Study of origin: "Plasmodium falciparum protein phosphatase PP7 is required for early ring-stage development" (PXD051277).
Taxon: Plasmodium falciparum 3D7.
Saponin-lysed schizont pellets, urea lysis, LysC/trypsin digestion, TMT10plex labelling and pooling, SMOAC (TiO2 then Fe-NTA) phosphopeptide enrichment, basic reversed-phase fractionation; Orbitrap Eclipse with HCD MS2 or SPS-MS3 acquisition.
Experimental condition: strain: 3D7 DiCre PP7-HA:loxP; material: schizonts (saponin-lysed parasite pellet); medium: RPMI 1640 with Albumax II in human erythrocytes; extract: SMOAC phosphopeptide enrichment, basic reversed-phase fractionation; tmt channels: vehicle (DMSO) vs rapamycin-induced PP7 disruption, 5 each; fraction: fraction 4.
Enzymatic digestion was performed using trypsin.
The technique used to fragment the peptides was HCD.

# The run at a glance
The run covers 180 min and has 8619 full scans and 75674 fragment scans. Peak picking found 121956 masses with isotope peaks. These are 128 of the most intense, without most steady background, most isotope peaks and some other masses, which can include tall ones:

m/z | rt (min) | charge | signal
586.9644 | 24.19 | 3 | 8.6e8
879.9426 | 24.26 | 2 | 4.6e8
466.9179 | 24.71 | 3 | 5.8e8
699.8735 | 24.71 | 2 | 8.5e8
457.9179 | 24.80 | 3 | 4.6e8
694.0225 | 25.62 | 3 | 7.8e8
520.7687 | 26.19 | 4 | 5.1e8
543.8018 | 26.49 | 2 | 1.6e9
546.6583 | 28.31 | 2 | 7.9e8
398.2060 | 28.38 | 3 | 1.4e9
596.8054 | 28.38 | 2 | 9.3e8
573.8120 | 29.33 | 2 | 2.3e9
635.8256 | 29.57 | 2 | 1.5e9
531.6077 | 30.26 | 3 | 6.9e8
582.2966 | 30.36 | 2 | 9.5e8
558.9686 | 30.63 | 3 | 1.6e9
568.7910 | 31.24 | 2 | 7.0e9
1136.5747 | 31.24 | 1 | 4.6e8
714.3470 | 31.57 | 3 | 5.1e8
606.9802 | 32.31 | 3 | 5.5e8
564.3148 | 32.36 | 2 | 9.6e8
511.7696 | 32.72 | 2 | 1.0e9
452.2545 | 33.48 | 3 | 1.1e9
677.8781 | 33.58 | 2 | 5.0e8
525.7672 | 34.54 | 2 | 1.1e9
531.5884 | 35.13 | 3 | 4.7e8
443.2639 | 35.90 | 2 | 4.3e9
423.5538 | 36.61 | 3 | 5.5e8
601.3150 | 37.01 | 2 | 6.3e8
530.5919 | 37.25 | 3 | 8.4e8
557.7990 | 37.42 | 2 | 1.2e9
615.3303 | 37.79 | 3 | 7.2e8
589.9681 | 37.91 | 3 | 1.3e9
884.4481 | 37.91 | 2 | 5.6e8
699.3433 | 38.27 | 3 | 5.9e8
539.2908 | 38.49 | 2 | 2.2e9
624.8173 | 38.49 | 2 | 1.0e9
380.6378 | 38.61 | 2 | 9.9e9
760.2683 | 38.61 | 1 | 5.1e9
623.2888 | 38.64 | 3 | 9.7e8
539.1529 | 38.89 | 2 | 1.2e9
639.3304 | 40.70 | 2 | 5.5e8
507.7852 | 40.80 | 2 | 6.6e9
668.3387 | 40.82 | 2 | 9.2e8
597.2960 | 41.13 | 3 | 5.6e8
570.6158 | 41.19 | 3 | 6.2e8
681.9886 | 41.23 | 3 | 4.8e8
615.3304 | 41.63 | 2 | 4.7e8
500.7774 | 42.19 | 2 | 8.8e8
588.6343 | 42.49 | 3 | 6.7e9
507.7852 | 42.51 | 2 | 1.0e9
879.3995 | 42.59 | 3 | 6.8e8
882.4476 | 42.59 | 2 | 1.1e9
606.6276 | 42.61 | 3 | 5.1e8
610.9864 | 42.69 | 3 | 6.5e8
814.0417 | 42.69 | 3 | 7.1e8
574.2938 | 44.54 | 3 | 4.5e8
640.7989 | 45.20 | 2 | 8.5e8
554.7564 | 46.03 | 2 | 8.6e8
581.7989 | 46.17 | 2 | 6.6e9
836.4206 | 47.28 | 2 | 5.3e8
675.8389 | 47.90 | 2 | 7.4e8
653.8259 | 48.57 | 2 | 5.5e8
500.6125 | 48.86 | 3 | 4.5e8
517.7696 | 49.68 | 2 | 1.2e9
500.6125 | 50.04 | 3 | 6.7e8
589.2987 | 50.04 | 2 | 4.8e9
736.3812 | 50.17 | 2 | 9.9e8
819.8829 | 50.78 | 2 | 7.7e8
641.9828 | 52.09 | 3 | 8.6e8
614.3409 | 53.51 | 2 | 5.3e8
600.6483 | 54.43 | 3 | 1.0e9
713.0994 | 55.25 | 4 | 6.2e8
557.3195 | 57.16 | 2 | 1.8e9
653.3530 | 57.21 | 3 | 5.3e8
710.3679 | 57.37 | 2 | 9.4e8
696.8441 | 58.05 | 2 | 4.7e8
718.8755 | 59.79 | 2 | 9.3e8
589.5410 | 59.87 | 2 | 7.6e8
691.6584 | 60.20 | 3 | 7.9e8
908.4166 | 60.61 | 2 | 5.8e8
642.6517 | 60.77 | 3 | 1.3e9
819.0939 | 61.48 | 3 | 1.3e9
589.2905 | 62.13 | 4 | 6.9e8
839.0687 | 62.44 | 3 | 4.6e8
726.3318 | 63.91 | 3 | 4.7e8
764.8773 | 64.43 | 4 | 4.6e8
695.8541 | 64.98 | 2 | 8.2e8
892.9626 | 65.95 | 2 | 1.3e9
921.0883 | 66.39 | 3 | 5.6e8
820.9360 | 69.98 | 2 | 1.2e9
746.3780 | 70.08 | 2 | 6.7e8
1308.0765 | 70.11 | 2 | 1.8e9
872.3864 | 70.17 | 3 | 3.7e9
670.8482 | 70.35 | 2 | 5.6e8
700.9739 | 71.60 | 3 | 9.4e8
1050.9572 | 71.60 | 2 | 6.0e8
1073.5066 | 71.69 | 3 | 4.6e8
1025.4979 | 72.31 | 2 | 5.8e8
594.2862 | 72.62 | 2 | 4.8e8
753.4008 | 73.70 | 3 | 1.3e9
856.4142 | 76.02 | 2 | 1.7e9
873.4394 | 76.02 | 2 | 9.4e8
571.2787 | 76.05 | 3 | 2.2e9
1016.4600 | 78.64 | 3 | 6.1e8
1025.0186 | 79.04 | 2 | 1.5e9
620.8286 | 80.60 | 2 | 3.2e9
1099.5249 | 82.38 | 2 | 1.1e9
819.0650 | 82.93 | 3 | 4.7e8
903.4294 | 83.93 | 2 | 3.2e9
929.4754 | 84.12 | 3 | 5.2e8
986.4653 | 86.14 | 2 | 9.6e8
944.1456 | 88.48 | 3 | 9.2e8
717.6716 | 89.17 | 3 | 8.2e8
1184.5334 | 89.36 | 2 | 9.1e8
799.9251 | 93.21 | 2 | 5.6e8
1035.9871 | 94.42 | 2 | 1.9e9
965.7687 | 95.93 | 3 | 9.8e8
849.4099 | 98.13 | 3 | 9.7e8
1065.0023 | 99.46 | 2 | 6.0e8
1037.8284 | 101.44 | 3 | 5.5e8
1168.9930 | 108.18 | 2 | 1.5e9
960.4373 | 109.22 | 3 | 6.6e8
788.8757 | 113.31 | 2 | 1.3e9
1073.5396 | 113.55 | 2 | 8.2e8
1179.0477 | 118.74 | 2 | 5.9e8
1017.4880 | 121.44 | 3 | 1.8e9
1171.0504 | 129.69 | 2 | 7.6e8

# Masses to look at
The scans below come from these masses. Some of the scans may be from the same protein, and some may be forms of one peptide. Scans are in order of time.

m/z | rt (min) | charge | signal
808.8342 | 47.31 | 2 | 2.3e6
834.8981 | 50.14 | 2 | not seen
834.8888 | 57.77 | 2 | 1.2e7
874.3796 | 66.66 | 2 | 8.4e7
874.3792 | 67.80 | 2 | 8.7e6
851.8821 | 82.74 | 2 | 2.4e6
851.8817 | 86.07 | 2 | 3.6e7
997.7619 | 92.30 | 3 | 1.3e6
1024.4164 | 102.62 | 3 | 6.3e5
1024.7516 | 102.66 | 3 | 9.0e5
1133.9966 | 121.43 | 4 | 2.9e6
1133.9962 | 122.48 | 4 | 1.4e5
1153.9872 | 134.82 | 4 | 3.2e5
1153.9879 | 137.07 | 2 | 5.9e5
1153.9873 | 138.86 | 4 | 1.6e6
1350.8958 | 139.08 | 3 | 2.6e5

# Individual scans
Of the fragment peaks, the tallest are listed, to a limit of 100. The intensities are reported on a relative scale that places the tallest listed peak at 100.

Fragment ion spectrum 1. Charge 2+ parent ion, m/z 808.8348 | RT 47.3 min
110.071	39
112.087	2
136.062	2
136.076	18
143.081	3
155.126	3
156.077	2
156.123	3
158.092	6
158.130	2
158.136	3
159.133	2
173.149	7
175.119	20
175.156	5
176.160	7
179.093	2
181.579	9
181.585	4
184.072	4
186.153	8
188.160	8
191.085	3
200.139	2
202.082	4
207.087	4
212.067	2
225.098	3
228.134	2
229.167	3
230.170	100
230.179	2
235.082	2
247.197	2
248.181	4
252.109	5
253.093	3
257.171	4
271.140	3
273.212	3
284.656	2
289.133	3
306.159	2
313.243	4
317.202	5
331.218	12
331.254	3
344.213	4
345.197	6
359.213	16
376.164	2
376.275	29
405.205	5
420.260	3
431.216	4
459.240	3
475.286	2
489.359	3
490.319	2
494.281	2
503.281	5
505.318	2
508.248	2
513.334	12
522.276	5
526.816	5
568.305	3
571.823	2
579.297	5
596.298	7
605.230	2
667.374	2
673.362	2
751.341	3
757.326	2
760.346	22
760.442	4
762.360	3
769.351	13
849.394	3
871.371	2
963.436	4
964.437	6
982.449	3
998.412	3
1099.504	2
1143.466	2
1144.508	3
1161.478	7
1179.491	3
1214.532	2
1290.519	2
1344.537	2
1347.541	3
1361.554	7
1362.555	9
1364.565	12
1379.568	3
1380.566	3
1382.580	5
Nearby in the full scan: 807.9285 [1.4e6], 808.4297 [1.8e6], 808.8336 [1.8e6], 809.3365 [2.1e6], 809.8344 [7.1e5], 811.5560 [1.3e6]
Assigned peaks: 175.119: y1+, 306.159: y2+, 757.326: y6+, 871.371: y7+, 359.213: b1+, 522.276: b2+, 579.297: b3+, 158.092: y1-NH3+, 289.133: y2-NH3+, 376.164: y3-NH3+, 762.360: b5-H3PO4+, 849.394: b6-H3PO4+, 963.436: b7-H3PO4+, 331.218: a1+, 494.281: a2+, 112.087: Imm-R-NH3, 136.076: Imm-Y, 230.170: intact tag
What it could be:
#1 (+229.16)-EYGS(+79.97)NSNYSMR	high, 98%

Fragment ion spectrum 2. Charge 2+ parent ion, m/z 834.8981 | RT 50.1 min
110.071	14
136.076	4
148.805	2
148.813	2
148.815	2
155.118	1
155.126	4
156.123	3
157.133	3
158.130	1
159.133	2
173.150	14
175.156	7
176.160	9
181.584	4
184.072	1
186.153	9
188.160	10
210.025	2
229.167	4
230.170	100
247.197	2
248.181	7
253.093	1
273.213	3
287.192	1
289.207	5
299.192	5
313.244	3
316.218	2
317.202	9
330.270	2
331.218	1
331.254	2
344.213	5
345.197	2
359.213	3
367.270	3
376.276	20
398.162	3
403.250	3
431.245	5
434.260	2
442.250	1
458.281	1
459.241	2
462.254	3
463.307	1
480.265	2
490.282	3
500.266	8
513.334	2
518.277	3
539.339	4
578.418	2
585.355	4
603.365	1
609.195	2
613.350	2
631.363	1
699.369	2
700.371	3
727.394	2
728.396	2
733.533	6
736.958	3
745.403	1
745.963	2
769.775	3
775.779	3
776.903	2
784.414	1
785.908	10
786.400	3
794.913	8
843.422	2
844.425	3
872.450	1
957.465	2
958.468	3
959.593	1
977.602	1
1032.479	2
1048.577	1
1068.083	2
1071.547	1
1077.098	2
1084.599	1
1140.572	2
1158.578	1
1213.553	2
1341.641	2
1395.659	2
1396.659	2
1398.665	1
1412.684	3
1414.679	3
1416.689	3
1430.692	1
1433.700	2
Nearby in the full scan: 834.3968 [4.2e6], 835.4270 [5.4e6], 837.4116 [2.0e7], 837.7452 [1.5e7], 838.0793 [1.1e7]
Assigned peaks: 376.276: y1+, 539.339: y2+, 699.369: y3+, 786.400: y4+, 843.422: y5+, 957.465: y6+, 317.202: b1+, 431.245: b2+, 500.266: b3-H3PO4+, 613.350: b4-H3PO4+, 727.394: b5-H3PO4+, 784.414: b6-H3PO4+, 289.207: a1+, 403.250: a2+, 136.076: Imm-Y, 230.170: intact tag, 700.371: y3+ isotope, 728.396: b5-H3PO4+ isotope, 844.425: y5+ isotope, 958.468: y6+ isotope
What it could be:
#1 (+229.16)-SNS(+79.97)LNGSC(+57.02)YK(+229.16) as its M+1 isotope	high, 98%

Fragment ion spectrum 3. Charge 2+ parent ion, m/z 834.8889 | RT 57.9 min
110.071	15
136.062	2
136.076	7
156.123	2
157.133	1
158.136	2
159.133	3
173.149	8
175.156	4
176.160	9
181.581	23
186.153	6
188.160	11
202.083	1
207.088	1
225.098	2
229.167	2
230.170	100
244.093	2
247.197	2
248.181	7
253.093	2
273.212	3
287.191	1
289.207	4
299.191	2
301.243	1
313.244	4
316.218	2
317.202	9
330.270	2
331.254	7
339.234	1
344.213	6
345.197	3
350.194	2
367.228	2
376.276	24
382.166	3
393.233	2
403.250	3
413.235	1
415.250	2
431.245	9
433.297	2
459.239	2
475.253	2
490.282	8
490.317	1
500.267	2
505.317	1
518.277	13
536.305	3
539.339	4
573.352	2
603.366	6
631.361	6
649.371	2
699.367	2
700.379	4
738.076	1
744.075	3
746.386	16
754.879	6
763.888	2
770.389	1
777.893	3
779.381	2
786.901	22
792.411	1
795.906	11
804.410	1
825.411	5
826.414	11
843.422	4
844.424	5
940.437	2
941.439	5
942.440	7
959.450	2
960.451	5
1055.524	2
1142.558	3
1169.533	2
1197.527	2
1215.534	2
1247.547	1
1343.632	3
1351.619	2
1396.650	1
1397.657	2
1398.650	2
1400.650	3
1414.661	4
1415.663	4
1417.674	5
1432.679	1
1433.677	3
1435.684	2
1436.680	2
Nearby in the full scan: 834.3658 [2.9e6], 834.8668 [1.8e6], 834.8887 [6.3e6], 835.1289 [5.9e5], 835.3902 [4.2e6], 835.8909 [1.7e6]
Assigned peaks: 376.276: y1+, 539.339: y2+, 699.367: y3+, 317.202: b1+, 431.245: b2+, 518.277: b3+, 631.361: b4+, 746.386: b5+, 825.411: y5-H3PO4+, 940.437: y6-H3PO4+, 413.235: b2-H2O+, 500.267: b3-H2O+, 289.207: a1+, 403.250: a2+, 490.282: a3+, 603.366: a4+, 136.076: Imm-Y, 230.170: intact tag
What it could be:
#1 (+229.16)-SNSLN(+0.98)GS(+79.97)C(+57.02)YK(+229.16)	fairly high, 85%

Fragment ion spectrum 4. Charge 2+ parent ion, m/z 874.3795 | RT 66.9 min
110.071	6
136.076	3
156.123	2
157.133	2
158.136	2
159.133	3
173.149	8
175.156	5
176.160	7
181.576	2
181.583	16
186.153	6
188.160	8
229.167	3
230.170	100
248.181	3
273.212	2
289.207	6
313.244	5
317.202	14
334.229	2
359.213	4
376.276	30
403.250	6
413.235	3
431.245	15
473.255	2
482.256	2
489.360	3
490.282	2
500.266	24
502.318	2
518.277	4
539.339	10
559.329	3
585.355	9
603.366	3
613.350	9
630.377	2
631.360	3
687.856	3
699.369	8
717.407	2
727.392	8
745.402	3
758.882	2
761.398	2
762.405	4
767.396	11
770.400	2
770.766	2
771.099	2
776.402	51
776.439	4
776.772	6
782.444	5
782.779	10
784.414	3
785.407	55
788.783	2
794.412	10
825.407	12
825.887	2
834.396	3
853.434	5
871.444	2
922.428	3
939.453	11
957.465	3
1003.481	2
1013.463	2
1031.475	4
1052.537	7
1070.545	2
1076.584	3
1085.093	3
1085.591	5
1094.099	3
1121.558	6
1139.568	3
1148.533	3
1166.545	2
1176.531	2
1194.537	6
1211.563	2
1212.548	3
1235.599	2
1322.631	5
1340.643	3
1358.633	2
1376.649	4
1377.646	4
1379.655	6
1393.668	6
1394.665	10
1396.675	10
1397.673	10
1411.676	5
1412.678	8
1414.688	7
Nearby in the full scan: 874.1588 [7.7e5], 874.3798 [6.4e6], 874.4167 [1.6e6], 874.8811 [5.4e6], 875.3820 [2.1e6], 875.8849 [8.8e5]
Against scan 3, the neutral mass is about 78.98 Da heavier. Recurring here: scan 3's b1+, b2+, y1+, y2+ and y3+.
Assigned peaks: 376.276: y1+, 539.339: y2+, 699.369: y3+, 317.202: b1+, 431.245: b2+, 939.453: y6-H3PO4+, 1052.537: y7-H3PO4+, 413.235: b2-H2O+, 500.266: b3-H3PO4+, 613.350: b4-H3PO4+, 727.392: b5-H3PO4+, 784.414: b6-H3PO4+, 289.207: a1+, 403.250: a2+, 136.076: Imm-Y, 230.170: intact tag
What it could be:
#1 (+229.16)-SNS(+79.97)LNGS(+79.97)C(+57.02)YK(+229.16)	high, 99%

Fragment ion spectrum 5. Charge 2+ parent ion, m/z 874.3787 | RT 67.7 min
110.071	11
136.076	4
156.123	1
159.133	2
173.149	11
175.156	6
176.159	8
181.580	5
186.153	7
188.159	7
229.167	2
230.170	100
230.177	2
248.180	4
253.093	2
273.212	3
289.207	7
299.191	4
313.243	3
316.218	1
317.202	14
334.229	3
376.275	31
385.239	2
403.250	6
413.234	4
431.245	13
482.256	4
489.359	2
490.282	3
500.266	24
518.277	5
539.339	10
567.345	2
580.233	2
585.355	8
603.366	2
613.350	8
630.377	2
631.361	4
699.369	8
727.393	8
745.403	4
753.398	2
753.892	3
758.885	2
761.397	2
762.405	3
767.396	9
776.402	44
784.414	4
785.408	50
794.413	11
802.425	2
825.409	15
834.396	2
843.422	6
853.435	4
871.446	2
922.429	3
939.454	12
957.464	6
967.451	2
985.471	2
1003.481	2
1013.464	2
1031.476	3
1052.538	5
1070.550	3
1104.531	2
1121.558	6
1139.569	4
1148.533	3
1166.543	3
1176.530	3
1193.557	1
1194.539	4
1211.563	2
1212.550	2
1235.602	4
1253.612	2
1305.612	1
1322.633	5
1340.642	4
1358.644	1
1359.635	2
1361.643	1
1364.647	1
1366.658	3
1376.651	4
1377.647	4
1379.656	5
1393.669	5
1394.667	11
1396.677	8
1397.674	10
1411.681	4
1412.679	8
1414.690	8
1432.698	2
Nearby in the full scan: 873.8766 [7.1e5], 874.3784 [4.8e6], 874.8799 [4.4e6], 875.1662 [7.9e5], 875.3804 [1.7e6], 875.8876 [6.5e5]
The same precursor as scan 4. Recurring here: that scan's b1+, b2+, y1+, y2+ and y3+.
Assigned peaks: 376.275: y1+, 539.339: y2+, 699.369: y3+, 317.202: b1+, 431.245: b2+, 825.409: y5-H3PO4+, 939.454: y6-H3PO4+, 1052.538: y7-H3PO4+, 413.234: b2-H2O+, 500.266: b3-H3PO4+, 580.233: b3-H2O+, 613.350: b4-H3PO4+, 727.393: b5-H3PO4+, 784.414: b6-H3PO4+, 289.207: a1+, 403.250: a2+, 136.076: Imm-Y, 230.170: intact tag
What it could be:
#1 (+229.16)-SNS(+79.97)LNGS(+79.97)C(+57.02)YK(+229.16)	fairly high, 85%
#2 (+229.16)-S(+79.97)NSLNGS(+79.97)C(+57.02)YK(+229.16)	very low, 10%
Positional isomers that this scan does not fully resolve.

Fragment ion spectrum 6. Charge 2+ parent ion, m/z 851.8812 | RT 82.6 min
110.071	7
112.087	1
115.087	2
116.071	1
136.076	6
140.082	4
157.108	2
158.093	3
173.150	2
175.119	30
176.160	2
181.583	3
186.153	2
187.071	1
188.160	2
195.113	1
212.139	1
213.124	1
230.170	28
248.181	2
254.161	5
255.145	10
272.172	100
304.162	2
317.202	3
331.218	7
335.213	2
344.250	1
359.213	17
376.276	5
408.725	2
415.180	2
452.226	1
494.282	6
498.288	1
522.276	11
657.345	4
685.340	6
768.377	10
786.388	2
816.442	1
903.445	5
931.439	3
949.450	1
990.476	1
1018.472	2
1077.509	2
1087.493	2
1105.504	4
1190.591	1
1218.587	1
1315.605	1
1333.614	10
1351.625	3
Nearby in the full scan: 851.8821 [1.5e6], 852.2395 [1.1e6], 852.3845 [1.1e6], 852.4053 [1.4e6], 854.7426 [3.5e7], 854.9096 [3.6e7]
Assigned peaks: 175.119: y1+, 272.172: y2+, 359.213: b1+, 522.276: b2+, 685.340: b3+, 786.388: b4+, 949.450: b5+, 157.108: y1-H2O+, 158.093: y1-NH3+, 254.161: y2-H2O+, 255.145: y2-NH3+, 768.377: b4-H2O+, 931.439: b5-H2O+, 1018.472: b6-H3PO4+, 1105.504: b7-H3PO4+, 1218.587: b8-H3PO4+, 1333.614: b9-H3PO4+, 331.218: a1+, 494.282: a2+, 657.345: a3+, 112.087: Imm-R-NH3, 136.076: Imm-Y, 230.170: intact tag
What it could be:
#1 (+229.16)-EYYTYS(+79.97)SIDPR	medium, 65%
#2 (+229.16)-EYYTYSS(+79.97)IDPR	very low, 35%
Positional isomers that this scan does not fully resolve.

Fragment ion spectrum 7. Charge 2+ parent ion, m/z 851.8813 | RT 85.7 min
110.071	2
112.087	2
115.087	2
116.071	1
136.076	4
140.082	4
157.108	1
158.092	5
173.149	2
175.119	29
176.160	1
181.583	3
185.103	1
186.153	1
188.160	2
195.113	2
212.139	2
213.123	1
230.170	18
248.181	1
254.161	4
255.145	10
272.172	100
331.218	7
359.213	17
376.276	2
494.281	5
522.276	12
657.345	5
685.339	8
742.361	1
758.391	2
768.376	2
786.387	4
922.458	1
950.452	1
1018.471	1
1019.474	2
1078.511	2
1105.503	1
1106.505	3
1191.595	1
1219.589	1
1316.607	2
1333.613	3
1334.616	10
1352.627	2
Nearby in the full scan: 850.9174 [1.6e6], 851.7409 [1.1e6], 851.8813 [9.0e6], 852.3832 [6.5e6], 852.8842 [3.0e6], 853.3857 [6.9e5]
Assigned peaks: 175.119: y1+, 272.172: y2+, 359.213: b1+, 522.276: b2+, 685.339: b3+, 786.387: b4+, 157.108: y1-H2O+, 158.092: y1-NH3+, 254.161: y2-H2O+, 255.145: y2-NH3+, 768.376: b4-H2O+, 1018.471: b6-H3PO4+, 1105.503: b7-H3PO4+, 1333.613: b9-H3PO4+, 331.218: a1+, 494.281: a2+, 657.345: a3+, 758.391: a4+, 112.087: Imm-R-NH3, 136.076: Imm-Y, 230.170: intact tag
What it could be:
#1 (+229.16)-EYYTYS(+79.97)SIDPR	medium, 75%
#2 (+229.16)-EYYTYSS(+79.97)IDPR	very low, 20%
Positional isomers that this scan does not fully resolve.

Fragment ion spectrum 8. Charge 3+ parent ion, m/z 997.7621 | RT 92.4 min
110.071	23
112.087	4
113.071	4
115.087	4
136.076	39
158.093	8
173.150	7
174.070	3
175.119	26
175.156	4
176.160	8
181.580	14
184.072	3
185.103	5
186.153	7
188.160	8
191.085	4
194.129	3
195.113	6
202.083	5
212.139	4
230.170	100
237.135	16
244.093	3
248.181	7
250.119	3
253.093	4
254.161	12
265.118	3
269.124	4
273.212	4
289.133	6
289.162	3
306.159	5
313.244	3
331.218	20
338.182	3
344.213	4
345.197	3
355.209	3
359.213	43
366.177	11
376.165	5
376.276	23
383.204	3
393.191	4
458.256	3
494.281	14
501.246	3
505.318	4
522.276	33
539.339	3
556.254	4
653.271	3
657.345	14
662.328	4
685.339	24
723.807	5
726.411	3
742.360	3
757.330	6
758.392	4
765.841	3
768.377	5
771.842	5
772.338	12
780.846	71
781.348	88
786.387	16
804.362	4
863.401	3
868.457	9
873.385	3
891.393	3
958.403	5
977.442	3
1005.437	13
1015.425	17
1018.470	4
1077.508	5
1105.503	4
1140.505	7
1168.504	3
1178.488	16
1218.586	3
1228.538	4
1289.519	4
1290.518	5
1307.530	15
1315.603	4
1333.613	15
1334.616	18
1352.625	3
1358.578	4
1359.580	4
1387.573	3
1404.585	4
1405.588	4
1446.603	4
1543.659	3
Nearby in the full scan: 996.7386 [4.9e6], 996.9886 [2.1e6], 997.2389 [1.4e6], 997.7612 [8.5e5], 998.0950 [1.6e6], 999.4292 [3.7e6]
Relative to scan 1, the neutral mass is about 1374.61 Da heavier. Recurring here: that scan's b1+, b2+, y1+, y2+ and y6+.
Assigned peaks: 175.119: y1+, 306.159: y2+, 393.191: y3+, 556.254: y4+, 757.330: y6+, 958.403: y8+, 1015.425: y9+, 1178.488: y10+, 1307.530: y11+, 780.846: y13++, 359.213: b1+, 522.276: b2+, 685.339: b3+, 786.387: b4+, 158.093: y1-NH3+, 289.133: y2-NH3+, 376.165: y3-NH3+, 653.271: y5-NH3+, 1289.519: y11-H2O+, 1446.603: y12-NH3+, 723.807: y12-NH3++, 1543.659: y13-NH3+, 771.842: y13-H2O++, 772.338: y13-NH3++, 768.377: b4-H2O+, 1018.470: b6-H3PO4+, 1105.503: b7-H3PO4+, 1218.586: b8-H3PO4+, 1333.613: b9-H3PO4+, 331.218: a1+, 494.281: a2+, 657.345: a3+, 758.392: a4+, 184.072: SN-H2O internal, 202.083: SN internal, 254.161: PR internal, 265.118: YT internal, 383.204: PRE internal, 112.087: Imm-R-NH3, 136.076: Imm-Y, 230.170: intact tag, 781.348: y13++ isotope, 1290.518: y11-H2O+ isotope, 1334.616: b9-H3PO4+ isotope
What it could be:
#1 (+229.16)-EYYTYS(+79.97)SIDPREYGSNSNYSMR	medium, 70%
#2 (+229.16)-EYYTYSS(+79.97)IDPREYGSNSNYSMR	very low, 25%
Positional isomers that this scan does not fully resolve.

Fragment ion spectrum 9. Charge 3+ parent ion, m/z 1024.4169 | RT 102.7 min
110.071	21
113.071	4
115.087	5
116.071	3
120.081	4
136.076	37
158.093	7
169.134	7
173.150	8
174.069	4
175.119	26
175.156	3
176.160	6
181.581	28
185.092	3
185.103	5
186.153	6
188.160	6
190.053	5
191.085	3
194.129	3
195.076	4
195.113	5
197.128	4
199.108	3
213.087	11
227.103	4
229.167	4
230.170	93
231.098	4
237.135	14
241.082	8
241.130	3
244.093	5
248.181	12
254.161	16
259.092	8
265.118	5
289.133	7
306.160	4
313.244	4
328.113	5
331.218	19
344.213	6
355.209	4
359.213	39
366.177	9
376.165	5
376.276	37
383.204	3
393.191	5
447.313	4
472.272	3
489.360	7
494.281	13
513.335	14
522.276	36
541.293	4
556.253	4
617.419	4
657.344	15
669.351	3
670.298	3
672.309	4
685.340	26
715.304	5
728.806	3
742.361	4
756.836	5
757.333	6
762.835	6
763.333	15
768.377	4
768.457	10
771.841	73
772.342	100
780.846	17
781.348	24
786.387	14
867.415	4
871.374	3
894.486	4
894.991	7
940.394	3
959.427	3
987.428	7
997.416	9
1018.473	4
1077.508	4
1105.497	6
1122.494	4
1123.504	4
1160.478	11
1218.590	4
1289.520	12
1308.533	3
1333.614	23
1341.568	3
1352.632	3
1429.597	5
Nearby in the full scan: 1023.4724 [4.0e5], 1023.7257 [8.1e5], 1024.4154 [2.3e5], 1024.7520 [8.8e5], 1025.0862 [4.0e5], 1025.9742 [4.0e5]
Compared with scan 1, this peptide measures about 1454.57 Da heavier. The peaks in common include that scan's b1+, b2+, y1+, y2+, y6+ and y7+.
Assigned peaks: 175.119: y1+, 306.160: y2+, 393.191: y3+, 556.253: y4+, 670.298: y5+, 757.333: y6+, 871.374: y7+, 359.213: b1+, 522.276: b2+, 685.340: b3+, 786.387: b4+, 158.093: y1-NH3+, 289.133: y2-NH3+, 376.165: y3-NH3+, 940.394: y8-H3PO4+, 997.416: y9-H3PO4+, 1160.478: y10-H3PO4+, 1289.520: y11-H3PO4+, 771.841: y13-H3PO4++, 768.377: b4-H2O+, 1018.473: b6-H3PO4+, 1105.497: b7-H3PO4+, 1218.590: b8-H3PO4+, 1333.614: b9-H3PO4+, 331.218: a1+, 494.281: a2+, 657.344: a3+, 383.204: PRE internal, 136.076: Imm-Y, 230.170: intact tag, 772.342: y13-H3PO4++ isotope
What it could be:
#1 (+229.16)-EYYTYS(+79.97)SIDPREYGS(+79.97)NSNYSMR	low, 60%
#2 (+229.16)-EYYTYSS(+79.97)IDPREYGS(+79.97)NSNYSMR	very low, 35%
Positional isomers that this scan does not fully resolve.

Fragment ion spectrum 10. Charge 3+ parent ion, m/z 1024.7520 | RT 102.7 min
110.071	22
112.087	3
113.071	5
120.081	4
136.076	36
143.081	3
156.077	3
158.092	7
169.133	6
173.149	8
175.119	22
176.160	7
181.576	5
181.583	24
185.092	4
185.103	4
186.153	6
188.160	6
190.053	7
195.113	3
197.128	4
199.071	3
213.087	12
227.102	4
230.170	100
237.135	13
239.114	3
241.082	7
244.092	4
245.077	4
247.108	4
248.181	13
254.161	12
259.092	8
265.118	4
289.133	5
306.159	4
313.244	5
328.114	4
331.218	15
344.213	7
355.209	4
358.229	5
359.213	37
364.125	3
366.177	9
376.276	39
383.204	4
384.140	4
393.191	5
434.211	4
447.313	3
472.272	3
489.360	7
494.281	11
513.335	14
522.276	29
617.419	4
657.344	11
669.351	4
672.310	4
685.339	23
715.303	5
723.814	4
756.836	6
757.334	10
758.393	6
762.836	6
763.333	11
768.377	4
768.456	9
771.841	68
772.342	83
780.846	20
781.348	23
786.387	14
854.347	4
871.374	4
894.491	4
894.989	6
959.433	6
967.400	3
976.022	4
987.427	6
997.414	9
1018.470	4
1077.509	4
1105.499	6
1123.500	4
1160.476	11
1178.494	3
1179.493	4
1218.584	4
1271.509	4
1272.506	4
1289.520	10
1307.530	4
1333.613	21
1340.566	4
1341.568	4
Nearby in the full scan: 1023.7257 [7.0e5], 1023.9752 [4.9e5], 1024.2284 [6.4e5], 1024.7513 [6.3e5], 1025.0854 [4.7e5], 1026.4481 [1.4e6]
Assigned peaks: 175.119: y1+, 306.159: y2+, 393.191: y3+, 757.334: y6+, 871.374: y7+, 359.213: b1+, 522.276: b2+, 685.339: b3+, 786.387: b4+, 158.092: y1-NH3+, 289.133: y2-NH3+, 854.347: y7-NH3+, 997.414: y9-H3PO4+, 1160.476: y10-H3PO4+, 1289.520: y11-H3PO4+, 771.841: y13-H3PO4++, 768.377: b4-H2O+, 1018.470: b6-H3PO4+, 1105.499: b7-H3PO4+, 1218.584: b8-H3PO4+, 1333.613: b9-H3PO4+, 331.218: a1+, 494.281: a2+, 657.344: a3+, 758.393: a4+, 383.204: PRE internal, 112.087: Imm-R-NH3, 136.076: Imm-Y, 230.170: intact tag, 772.342: y13-H3PO4++ isotope
What it could be:
#1 (+229.16)-EYYTYS(+79.97)SIDPREYGS(+79.97)NSNYSMR as its M+1 isotope	medium, 65%
#2 (+229.16)-EYYTYSS(+79.97)IDPREYGS(+79.97)NSNYSMR as its M+1 isotope	very low, 30%
Positional isomers that this scan does not fully resolve.

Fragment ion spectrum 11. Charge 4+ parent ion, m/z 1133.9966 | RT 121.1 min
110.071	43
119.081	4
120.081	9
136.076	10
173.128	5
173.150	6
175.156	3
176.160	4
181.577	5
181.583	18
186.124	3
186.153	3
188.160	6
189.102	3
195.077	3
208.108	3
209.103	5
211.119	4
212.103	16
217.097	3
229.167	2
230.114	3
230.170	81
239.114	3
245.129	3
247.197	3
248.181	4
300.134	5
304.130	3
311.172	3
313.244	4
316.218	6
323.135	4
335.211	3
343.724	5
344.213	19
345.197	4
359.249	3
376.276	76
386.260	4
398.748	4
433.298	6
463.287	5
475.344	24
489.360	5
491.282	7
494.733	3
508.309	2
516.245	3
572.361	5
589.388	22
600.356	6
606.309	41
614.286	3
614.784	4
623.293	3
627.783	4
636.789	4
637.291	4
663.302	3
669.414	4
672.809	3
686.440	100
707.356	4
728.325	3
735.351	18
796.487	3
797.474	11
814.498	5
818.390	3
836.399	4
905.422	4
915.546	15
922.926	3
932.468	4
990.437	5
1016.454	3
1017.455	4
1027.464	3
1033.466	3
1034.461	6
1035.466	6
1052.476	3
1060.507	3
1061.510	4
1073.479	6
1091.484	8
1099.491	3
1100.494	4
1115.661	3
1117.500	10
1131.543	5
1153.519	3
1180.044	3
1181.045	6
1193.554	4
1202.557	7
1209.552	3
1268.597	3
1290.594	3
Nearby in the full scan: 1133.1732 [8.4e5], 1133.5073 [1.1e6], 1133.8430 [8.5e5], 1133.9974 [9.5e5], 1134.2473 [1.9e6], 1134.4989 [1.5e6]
Assigned peaks: 376.276: y1+, 475.344: y2+, 589.388: y3+, 686.440: y4+, 343.724: y4++, 814.498: y5+, 915.546: y6+, 1115.661: y8+, 344.213: b1+, 491.282: b2+, 606.309: b3+, 735.351: b4+, 836.399: b5+, 1052.476: b7+, 1153.519: b8+, 359.249: y1-NH3+, 572.361: y3-NH3+, 669.414: y4-NH3+, 335.211: y4-NH3++, 797.474: y5-NH3+, 818.390: b5-H2O+, 905.422: b6-H2O+, 1034.461: b7-H2O+, 636.789: b9-H2O++, 316.218: a1+, 463.287: a2+, 707.356: a4+, 209.103: HA internal, 211.119: TH-CO internal, 212.103: PN internal, 230.114: TQ internal, 239.114: TH internal, 245.129: PF internal, 311.172: PNV internal, 516.245: PFGVD internal, 110.071: Imm-H, 120.081: Imm-F, 136.076: Imm-Y, 230.170: intact tag, 637.291: b9-H2O++ isotope, 1035.466: b7-H2O+ isotope
What it could be:
#1 (+229.16)-NFDETSETHAES(+79.97)ATRPFGVDGY(+79.97)S(+79.97)SESFSITQPNVK(+229.16)	very low, 15%
#2 (+229.16)-NFDETSETHAES(+79.97)ATRPFGVDGY(+79.97)SS(+79.97)ESFSITQPNVK(+229.16)	very low, 15%
#3 (+229.16)-NFDETSETHAES(+79.97)ATRPFGVDGY(+79.97)SSES(+79.97)FSITQPNVK(+229.16)	very low, 10%
#4 (+229.16)-NFDETSETHAESAT(+79.97)RPFGVDGY(+79.97)S(+79.97)SESFSITQPNVK(+229.16)	very low, 10%
Positional isomers that this scan does not fully resolve.

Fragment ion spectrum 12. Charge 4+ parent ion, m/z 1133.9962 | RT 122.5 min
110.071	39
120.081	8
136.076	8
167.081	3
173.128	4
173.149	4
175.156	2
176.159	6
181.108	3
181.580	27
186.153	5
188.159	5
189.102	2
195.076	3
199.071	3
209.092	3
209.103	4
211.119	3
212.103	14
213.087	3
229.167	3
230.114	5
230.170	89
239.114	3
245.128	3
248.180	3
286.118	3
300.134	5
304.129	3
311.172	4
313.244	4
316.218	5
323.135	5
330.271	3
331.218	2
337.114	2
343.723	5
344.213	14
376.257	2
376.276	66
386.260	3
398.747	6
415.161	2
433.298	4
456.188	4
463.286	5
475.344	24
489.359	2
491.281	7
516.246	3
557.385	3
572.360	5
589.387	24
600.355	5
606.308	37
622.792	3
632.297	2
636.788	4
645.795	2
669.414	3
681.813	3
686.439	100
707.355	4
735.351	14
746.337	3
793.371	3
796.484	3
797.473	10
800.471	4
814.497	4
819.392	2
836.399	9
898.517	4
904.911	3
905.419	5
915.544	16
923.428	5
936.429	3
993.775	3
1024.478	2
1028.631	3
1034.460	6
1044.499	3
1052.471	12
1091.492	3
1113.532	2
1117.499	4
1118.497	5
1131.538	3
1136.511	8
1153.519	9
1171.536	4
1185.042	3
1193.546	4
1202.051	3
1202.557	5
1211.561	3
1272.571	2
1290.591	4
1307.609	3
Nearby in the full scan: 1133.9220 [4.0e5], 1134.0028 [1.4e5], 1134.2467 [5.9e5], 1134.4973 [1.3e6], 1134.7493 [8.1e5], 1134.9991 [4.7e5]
Assigned peaks: 376.276: y1+, 475.344: y2+, 589.387: y3+, 686.439: y4+, 343.723: y4++, 814.497: y5+, 915.544: y6+, 1028.631: y7+, 344.213: b1+, 491.281: b2+, 606.308: b3+, 735.351: b4+, 836.399: b5+, 923.428: b6+, 1052.471: b7+, 1153.519: b8+, 1290.591: b9+, 645.795: b9++, 572.360: y3-NH3+, 669.414: y4-NH3+, 797.473: y5-NH3+, 898.517: y6-NH3+, 905.419: b6-H2O+, 1034.460: b7-H2O+, 1272.571: b9-H2O+, 636.788: b9-H2O++, 1202.051: b20-H3PO4++, 316.218: a1+, 463.286: a2+, 707.355: a4+, 1024.478: a7+, 181.108: HA-CO internal, 209.103: HA internal, 211.119: TH-CO internal, 212.103: PN internal, 230.114: TQ internal, 239.114: TH internal, 245.128: PF internal, 311.172: PNV internal, 516.246: PFGVD internal, 110.071: Imm-H, 120.081: Imm-F, 136.076: Imm-Y, 230.170: intact tag, 1202.557: b20-H3PO4++ isotope
What it could be:
#1 (+229.16)-NFDETSETHAES(+79.97)ATRPFGVDGYS(+79.97)SES(+79.97)FSITQPNVK(+229.16)	very low, 20%
#2 (+229.16)-NFDETSETHAES(+79.97)ATRPFGVDGYS(+79.97)S(+79.97)ESFSITQPNVK(+229.16)	very low, 15%
#3 (+229.16)-NFDETSETHAES(+79.97)ATRPFGVDGYS(+79.97)SESFS(+79.97)ITQPNVK(+229.16)	very low, 15%
#4 (+229.16)-NFDETSETHAES(+79.97)ATRPFGVDGY(+79.97)SSES(+79.97)FSITQPNVK(+229.16)	very low, 10%
Positional isomers that this scan does not fully resolve.

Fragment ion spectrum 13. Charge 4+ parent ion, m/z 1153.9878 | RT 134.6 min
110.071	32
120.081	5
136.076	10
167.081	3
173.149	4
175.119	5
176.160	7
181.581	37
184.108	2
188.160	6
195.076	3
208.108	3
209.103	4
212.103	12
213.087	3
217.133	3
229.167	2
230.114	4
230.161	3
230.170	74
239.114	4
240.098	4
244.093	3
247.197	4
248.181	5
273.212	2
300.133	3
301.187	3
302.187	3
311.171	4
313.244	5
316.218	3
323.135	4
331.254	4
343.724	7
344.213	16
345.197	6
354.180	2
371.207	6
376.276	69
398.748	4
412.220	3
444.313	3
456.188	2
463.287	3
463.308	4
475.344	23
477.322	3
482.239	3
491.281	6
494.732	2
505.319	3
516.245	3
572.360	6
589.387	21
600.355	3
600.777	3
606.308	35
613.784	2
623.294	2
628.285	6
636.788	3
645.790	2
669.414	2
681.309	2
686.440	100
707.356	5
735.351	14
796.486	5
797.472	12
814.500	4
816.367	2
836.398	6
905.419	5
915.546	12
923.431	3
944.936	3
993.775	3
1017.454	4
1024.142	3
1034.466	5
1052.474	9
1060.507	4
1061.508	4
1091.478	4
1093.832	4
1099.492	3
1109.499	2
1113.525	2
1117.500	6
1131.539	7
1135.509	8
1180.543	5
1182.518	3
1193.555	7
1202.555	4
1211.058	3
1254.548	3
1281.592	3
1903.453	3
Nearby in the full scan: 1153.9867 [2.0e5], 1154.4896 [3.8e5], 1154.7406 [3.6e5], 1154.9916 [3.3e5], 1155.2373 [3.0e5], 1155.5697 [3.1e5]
Assigned peaks: 376.276: y1+, 475.344: y2+, 589.387: y3+, 686.440: y4+, 343.724: y4++, 814.500: y5+, 915.546: y6+, 344.213: b1+, 491.281: b2+, 606.308: b3+, 735.351: b4+, 836.398: b5+, 923.431: b6+, 1052.474: b7+, 645.790: b9++, 681.309: b10++, 1211.058: b20++, 572.360: y3-NH3+, 669.414: y4-NH3+, 797.472: y5-NH3+, 905.419: b6-H2O+, 1034.466: b7-H2O+, 1135.509: b8-H2O+, 636.788: b9-H2O++, 944.936: b15-NH3++, 1202.555: b20-NH3++, 316.218: a1+, 463.287: a2+, 707.356: a4+, 184.108: PN-CO internal, 209.103: HA internal, 212.103: PN internal, 230.114: TQ internal, 239.114: TH internal, 311.171: PNV internal, 516.245: PFGVD internal, 110.071: Imm-H, 120.081: Imm-F, 136.076: Imm-Y, 230.170: intact tag
What it could be:
#1 (+229.16)-NFDETSETHAESATRPFGVDGYS(+79.97)S(+79.97)ES(+79.97)FS(+79.97)ITQPNVK(+229.16)	very low, 20%
#2 (+229.16)-NFDETSETHAESATRPFGVDGY(+79.97)SS(+79.97)ES(+79.97)FS(+79.97)ITQPNVK(+229.16)	very low, 10%
#3 (+229.16)-NFDETSETHAESATRPFGVDGY(+79.97)S(+79.97)SES(+79.97)FS(+79.97)ITQPNVK(+229.16)	very low, 10%
#4 (+229.16)-NFDETSETHAESATRPFGVDGY(+79.97)S(+79.97)S(+79.97)ES(+79.97)FSITQPNVK(+229.16)	very low, 10%
Positional isomers that this scan does not fully resolve.

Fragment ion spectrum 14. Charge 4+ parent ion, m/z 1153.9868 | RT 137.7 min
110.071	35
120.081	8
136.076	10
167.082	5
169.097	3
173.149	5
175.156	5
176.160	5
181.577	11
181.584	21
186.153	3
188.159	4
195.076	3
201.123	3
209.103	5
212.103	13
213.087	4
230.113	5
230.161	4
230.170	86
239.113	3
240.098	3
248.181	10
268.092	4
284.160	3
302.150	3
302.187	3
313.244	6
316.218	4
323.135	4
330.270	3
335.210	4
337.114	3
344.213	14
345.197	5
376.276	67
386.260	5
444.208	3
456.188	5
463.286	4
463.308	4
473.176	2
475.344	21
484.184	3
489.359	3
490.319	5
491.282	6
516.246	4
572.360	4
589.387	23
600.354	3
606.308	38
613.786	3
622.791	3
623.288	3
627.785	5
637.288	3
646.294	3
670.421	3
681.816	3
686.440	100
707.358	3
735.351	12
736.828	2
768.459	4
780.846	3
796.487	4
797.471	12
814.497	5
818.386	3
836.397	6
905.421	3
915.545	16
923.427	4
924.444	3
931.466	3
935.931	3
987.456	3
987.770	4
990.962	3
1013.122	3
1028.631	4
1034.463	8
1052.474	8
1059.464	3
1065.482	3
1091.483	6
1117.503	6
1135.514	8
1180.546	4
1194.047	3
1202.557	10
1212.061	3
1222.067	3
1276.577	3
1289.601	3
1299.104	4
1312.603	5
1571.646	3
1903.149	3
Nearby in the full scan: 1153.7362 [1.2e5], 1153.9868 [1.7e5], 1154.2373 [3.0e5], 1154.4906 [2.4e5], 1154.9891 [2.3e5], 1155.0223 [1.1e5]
Assigned peaks: 376.276: y1+, 475.344: y2+, 589.387: y3+, 686.440: y4+, 814.497: y5+, 915.545: y6+, 1028.631: y7+, 344.213: b1+, 491.282: b2+, 606.308: b3+, 735.351: b4+, 836.397: b5+, 923.427: b6+, 1052.474: b7+, 572.360: y3-NH3+, 335.210: y4-NH3++, 797.471: y5-NH3+, 818.386: b5-H2O+, 905.421: b6-H2O+, 1034.463: b7-H2O+, 1135.514: b8-H3PO4+, 736.828: b11-H3PO4++, 316.218: a1+, 463.286: a2+, 707.358: a4+, 201.123: SI internal, 209.103: HA internal, 212.103: PN internal, 230.113: TQ internal, 302.150: PFG internal, 516.246: PFGVD internal, 110.071: Imm-H, 120.081: Imm-F, 136.076: Imm-Y, 230.170: intact tag
What it could be:
#1 (+229.16)-NFDETSET(+79.97)HAES(+79.97)ATRPFGVDGY(+79.97)SSES(+79.97)FSITQPNVK(+229.16)	very low, 10%
#2 (+229.16)-NFDETSET(+79.97)HAES(+79.97)ATRPFGVDGY(+79.97)S(+79.97)SESFSITQPNVK(+229.16)	very low, 10%
#3 (+229.16)-NFDETSET(+79.97)HAES(+79.97)ATRPFGVDGY(+79.97)SS(+79.97)ESFSITQPNVK(+229.16)	very low, 10%
#4 (+229.16)-NFDETSET(+79.97)HAES(+79.97)ATRPFGVDGY(+79.97)SSESFS(+79.97)ITQPNVK(+229.16)	very low, 10%
Positional isomers that this scan does not fully resolve.

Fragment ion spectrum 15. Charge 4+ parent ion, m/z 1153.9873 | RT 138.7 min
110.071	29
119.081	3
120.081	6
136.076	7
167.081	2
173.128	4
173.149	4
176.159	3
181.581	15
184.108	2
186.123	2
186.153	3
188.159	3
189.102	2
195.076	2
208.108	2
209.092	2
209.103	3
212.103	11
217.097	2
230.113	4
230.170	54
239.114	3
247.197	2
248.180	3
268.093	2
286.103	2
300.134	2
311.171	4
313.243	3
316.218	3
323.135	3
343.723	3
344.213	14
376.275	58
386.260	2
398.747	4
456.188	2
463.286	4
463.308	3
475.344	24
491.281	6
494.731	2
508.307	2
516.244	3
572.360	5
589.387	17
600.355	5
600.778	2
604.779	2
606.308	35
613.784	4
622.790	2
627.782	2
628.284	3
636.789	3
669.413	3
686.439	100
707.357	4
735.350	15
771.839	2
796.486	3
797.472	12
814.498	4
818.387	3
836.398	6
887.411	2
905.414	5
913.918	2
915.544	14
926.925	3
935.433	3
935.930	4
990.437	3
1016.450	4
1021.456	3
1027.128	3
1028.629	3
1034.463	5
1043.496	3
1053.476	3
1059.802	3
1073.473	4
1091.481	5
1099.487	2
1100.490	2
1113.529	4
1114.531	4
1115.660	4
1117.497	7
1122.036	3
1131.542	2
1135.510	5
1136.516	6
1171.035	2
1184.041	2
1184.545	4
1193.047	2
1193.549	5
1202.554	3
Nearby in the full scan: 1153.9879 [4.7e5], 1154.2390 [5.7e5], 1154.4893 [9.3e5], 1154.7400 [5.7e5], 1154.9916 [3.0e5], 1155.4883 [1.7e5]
Assigned peaks: 376.275: y1+, 475.344: y2+, 589.387: y3+, 686.439: y4+, 343.723: y4++, 814.498: y5+, 915.544: y6+, 1028.629: y7+, 1115.660: y8+, 344.213: b1+, 491.281: b2+, 606.308: b3+, 735.350: b4+, 836.398: b5+, 572.360: y3-NH3+, 669.413: y4-NH3+, 797.472: y5-NH3+, 818.387: b5-H2O+, 905.414: b6-H3PO4+, 1034.463: b7-H3PO4+, 1135.510: b8-H3PO4+, 636.789: b9-H3PO4++, 316.218: a1+, 463.286: a2+, 707.357: a4+, 184.108: PN-CO internal, 209.103: HA internal, 212.103: PN internal, 230.113: TQ internal, 239.114: TH internal, 311.171: PNV internal, 516.244: PFGVD internal, 110.071: Imm-H, 120.081: Imm-F, 136.076: Imm-Y, 230.170: intact tag, 1136.516: b8-H3PO4+ isotope
What it could be:
#1 (+229.16)-NFDETS(+79.97)ETHAES(+79.97)ATRPFGVDGY(+79.97)S(+79.97)SESFSITQPNVK(+229.16)	very low, 30%
#2 (+229.16)-NFDETS(+79.97)ETHAES(+79.97)ATRPFGVDGY(+79.97)SS(+79.97)ESFSITQPNVK(+229.16)	very low, 30%
#3 (+229.16)-NFDETS(+79.97)ETHAES(+79.97)ATRPFGVDGY(+79.97)SSES(+79.97)FSITQPNVK(+229.16)	very low, 25%
Positional isomers that this scan does not fully resolve.

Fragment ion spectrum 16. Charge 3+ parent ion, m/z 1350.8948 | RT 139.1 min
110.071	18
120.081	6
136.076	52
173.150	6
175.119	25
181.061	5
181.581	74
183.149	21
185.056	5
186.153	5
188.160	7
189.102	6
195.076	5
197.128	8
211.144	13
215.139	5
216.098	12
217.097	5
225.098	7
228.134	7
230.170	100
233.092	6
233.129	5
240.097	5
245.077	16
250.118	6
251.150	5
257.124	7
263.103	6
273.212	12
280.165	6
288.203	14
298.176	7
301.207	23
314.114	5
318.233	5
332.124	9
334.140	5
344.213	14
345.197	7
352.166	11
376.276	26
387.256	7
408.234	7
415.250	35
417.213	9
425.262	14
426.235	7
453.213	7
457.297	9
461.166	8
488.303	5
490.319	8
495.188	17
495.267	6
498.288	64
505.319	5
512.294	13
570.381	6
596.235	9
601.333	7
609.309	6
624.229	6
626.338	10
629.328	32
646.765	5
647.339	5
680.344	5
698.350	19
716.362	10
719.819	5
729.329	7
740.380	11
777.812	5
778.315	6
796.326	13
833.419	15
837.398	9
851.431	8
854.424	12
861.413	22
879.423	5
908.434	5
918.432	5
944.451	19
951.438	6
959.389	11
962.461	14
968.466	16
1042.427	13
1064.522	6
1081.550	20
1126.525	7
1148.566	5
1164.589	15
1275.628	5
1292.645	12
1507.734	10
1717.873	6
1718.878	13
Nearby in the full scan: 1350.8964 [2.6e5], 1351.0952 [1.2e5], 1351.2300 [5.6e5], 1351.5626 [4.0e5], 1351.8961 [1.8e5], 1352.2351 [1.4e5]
Assigned peaks: 175.119: y1+, 288.203: y2+, 425.262: y3+, 512.294: y4+, 626.338: y5+, 740.380: y6+, 854.424: y7+, 968.466: y8+, 1081.550: y9+, 1126.525: y18++, 301.207: b1+, 415.250: b2+, 408.234: y3-NH3+, 495.267: y4-NH3+, 609.309: y5-NH3+, 837.398: y7-NH3+, 951.438: y8-NH3+, 1064.522: y9-NH3+, 1164.589: y10-CH4SO+, 1292.645: y11-CH4SO+, 1507.734: y13-CH4SO+, 1717.873: y15-CH4SO+, 498.288: b3-H3PO4+, 629.328: b4-H3PO4+, 716.362: b5-H3PO4+, 796.326: b5-H2O+, 879.423: b6-H3PO4+, 959.389: b6-H2O+, 273.212: a1+, 387.256: a2+, 280.165: PLS-H2O internal, 298.176: PLS internal, 426.235: PLSQ internal, 110.071: Imm-H, 120.081: Imm-F, 136.076: Imm-Y, 230.170: intact tag
What it could be:
#1 (+229.16)-ANT(+79.97)MSYTYS(+79.97)FDELNY(+79.97)PLSQQM(+15.99)LNNNNSHLR	very low, 15%
#2 (+229.16)-ANT(+79.97)MSYT(+79.97)YSFDELNY(+79.97)PLSQQM(+15.99)LNNNNSHLR	very low, 10%
#3 (+229.16)-ANT(+79.97)MSYTY(+79.97)SFDELNY(+79.97)PLSQQM(+15.99)LNNNNSHLR	very low, 10%
#4 (+229.16)-ANT(+79.97)MSYTYS(+79.97)FDELNYPLS(+79.97)QQM(+15.99)LNNNNSHLR	very low, 10%
Positional isomers that this scan does not fully resolve.

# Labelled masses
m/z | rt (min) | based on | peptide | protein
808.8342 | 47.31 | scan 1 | (+229.16)-EYGS(+79.97)NSNYSMR | Inner membrane complex protein (A0A5K1K8Y1)
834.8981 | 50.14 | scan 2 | (+229.16)-SNS(+79.97)LNGSC(+57.02)YK(+229.16) as its M+1 isotope | Inner membrane complex protein (A0A5K1K8Y1)
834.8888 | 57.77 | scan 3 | (+229.16)-SNSLN(+0.98)GS(+79.97)C(+57.02)YK(+229.16) | Inner membrane complex protein (A0A5K1K8Y1)
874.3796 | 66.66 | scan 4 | (+229.16)-SNS(+79.97)LNGS(+79.97)C(+57.02)YK(+229.16) | Inner membrane complex protein (A0A5K1K8Y1)
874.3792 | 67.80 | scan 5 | (+229.16)-SNS(+79.97)LNGS(+79.97)C(+57.02)YK(+229.16) (site uncertain) | Inner membrane complex protein (A0A5K1K8Y1)
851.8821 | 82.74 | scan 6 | (+229.16)-EYYTYS(+79.97)SIDPR (site uncertain) | Inner membrane complex protein (A0A5K1K8Y1)
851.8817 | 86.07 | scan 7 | (+229.16)-EYYTYS(+79.97)SIDPR (site uncertain) | Inner membrane complex protein (A0A5K1K8Y1)
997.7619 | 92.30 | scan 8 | (+229.16)-EYYTYS(+79.97)SIDPREYGSNSNYSMR (site uncertain) | Inner membrane complex protein (A0A5K1K8Y1)
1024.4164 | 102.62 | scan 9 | (+229.16)-EYYTYS(+79.97)SIDPREYGS(+79.97)NSNYSMR (site uncertain) | Inner membrane complex protein (A0A5K1K8Y1)
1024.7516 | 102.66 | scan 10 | (+229.16)-EYYTYS(+79.97)SIDPREYGS(+79.97)NSNYSMR as its M+1 isotope (site uncertain) | Inner membrane complex protein (A0A5K1K8Y1)
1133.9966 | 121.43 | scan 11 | (+229.16)-NFDETSETHAES(+79.97)ATRPFGVDGY(+79.97)S(+79.97)SESFSITQPNVK(+229.16) (only a guess) | Inner membrane complex protein (A0A5K1K8Y1), if the peptide is right
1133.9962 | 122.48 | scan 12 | (+229.16)-NFDETSETHAES(+79.97)ATRPFGVDGYS(+79.97)SES(+79.97)FSITQPNVK(+229.16) (only a guess) | Inner membrane complex protein (A0A5K1K8Y1), if the peptide is right
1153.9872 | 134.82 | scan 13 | (+229.16)-NFDETSETHAESATRPFGVDGYS(+79.97)S(+79.97)ES(+79.97)FS(+79.97)ITQPNVK(+229.16) (only a guess) | Inner membrane complex protein (A0A5K1K8Y1), if the peptide is right
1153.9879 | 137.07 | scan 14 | (+229.16)-NFDETSET(+79.97)HAES(+79.97)ATRPFGVDGY(+79.97)SSES(+79.97)FSITQPNVK(+229.16) (only a guess) | Inner membrane complex protein (A0A5K1K8Y1), if the peptide is right
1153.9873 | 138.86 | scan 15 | (+229.16)-NFDETS(+79.97)ETHAES(+79.97)ATRPFGVDGY(+79.97)S(+79.97)SESFSITQPNVK(+229.16) (site uncertain) | Inner membrane complex protein (A0A5K1K8Y1)
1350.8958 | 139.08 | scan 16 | (+229.16)-ANT(+79.97)MSYTYS(+79.97)FDELNY(+79.97)PLSQQM(+15.99)LNNNNSHLR (only a guess) | Inner membrane complex protein (A0A5K1K8Y1), if the peptide is right

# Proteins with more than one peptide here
- Scans 1, 2, 3, 4, 5, 6, 7, 8, 9, 10 and 15: 5 peptides of Inner membrane complex protein (PF3D7_1345600, A0A5K1K8Y1). These scans cover residues 7-63 and 96-105 of its 370 residues. Scans 11, 12, 13, 14 and 16 may belong here too.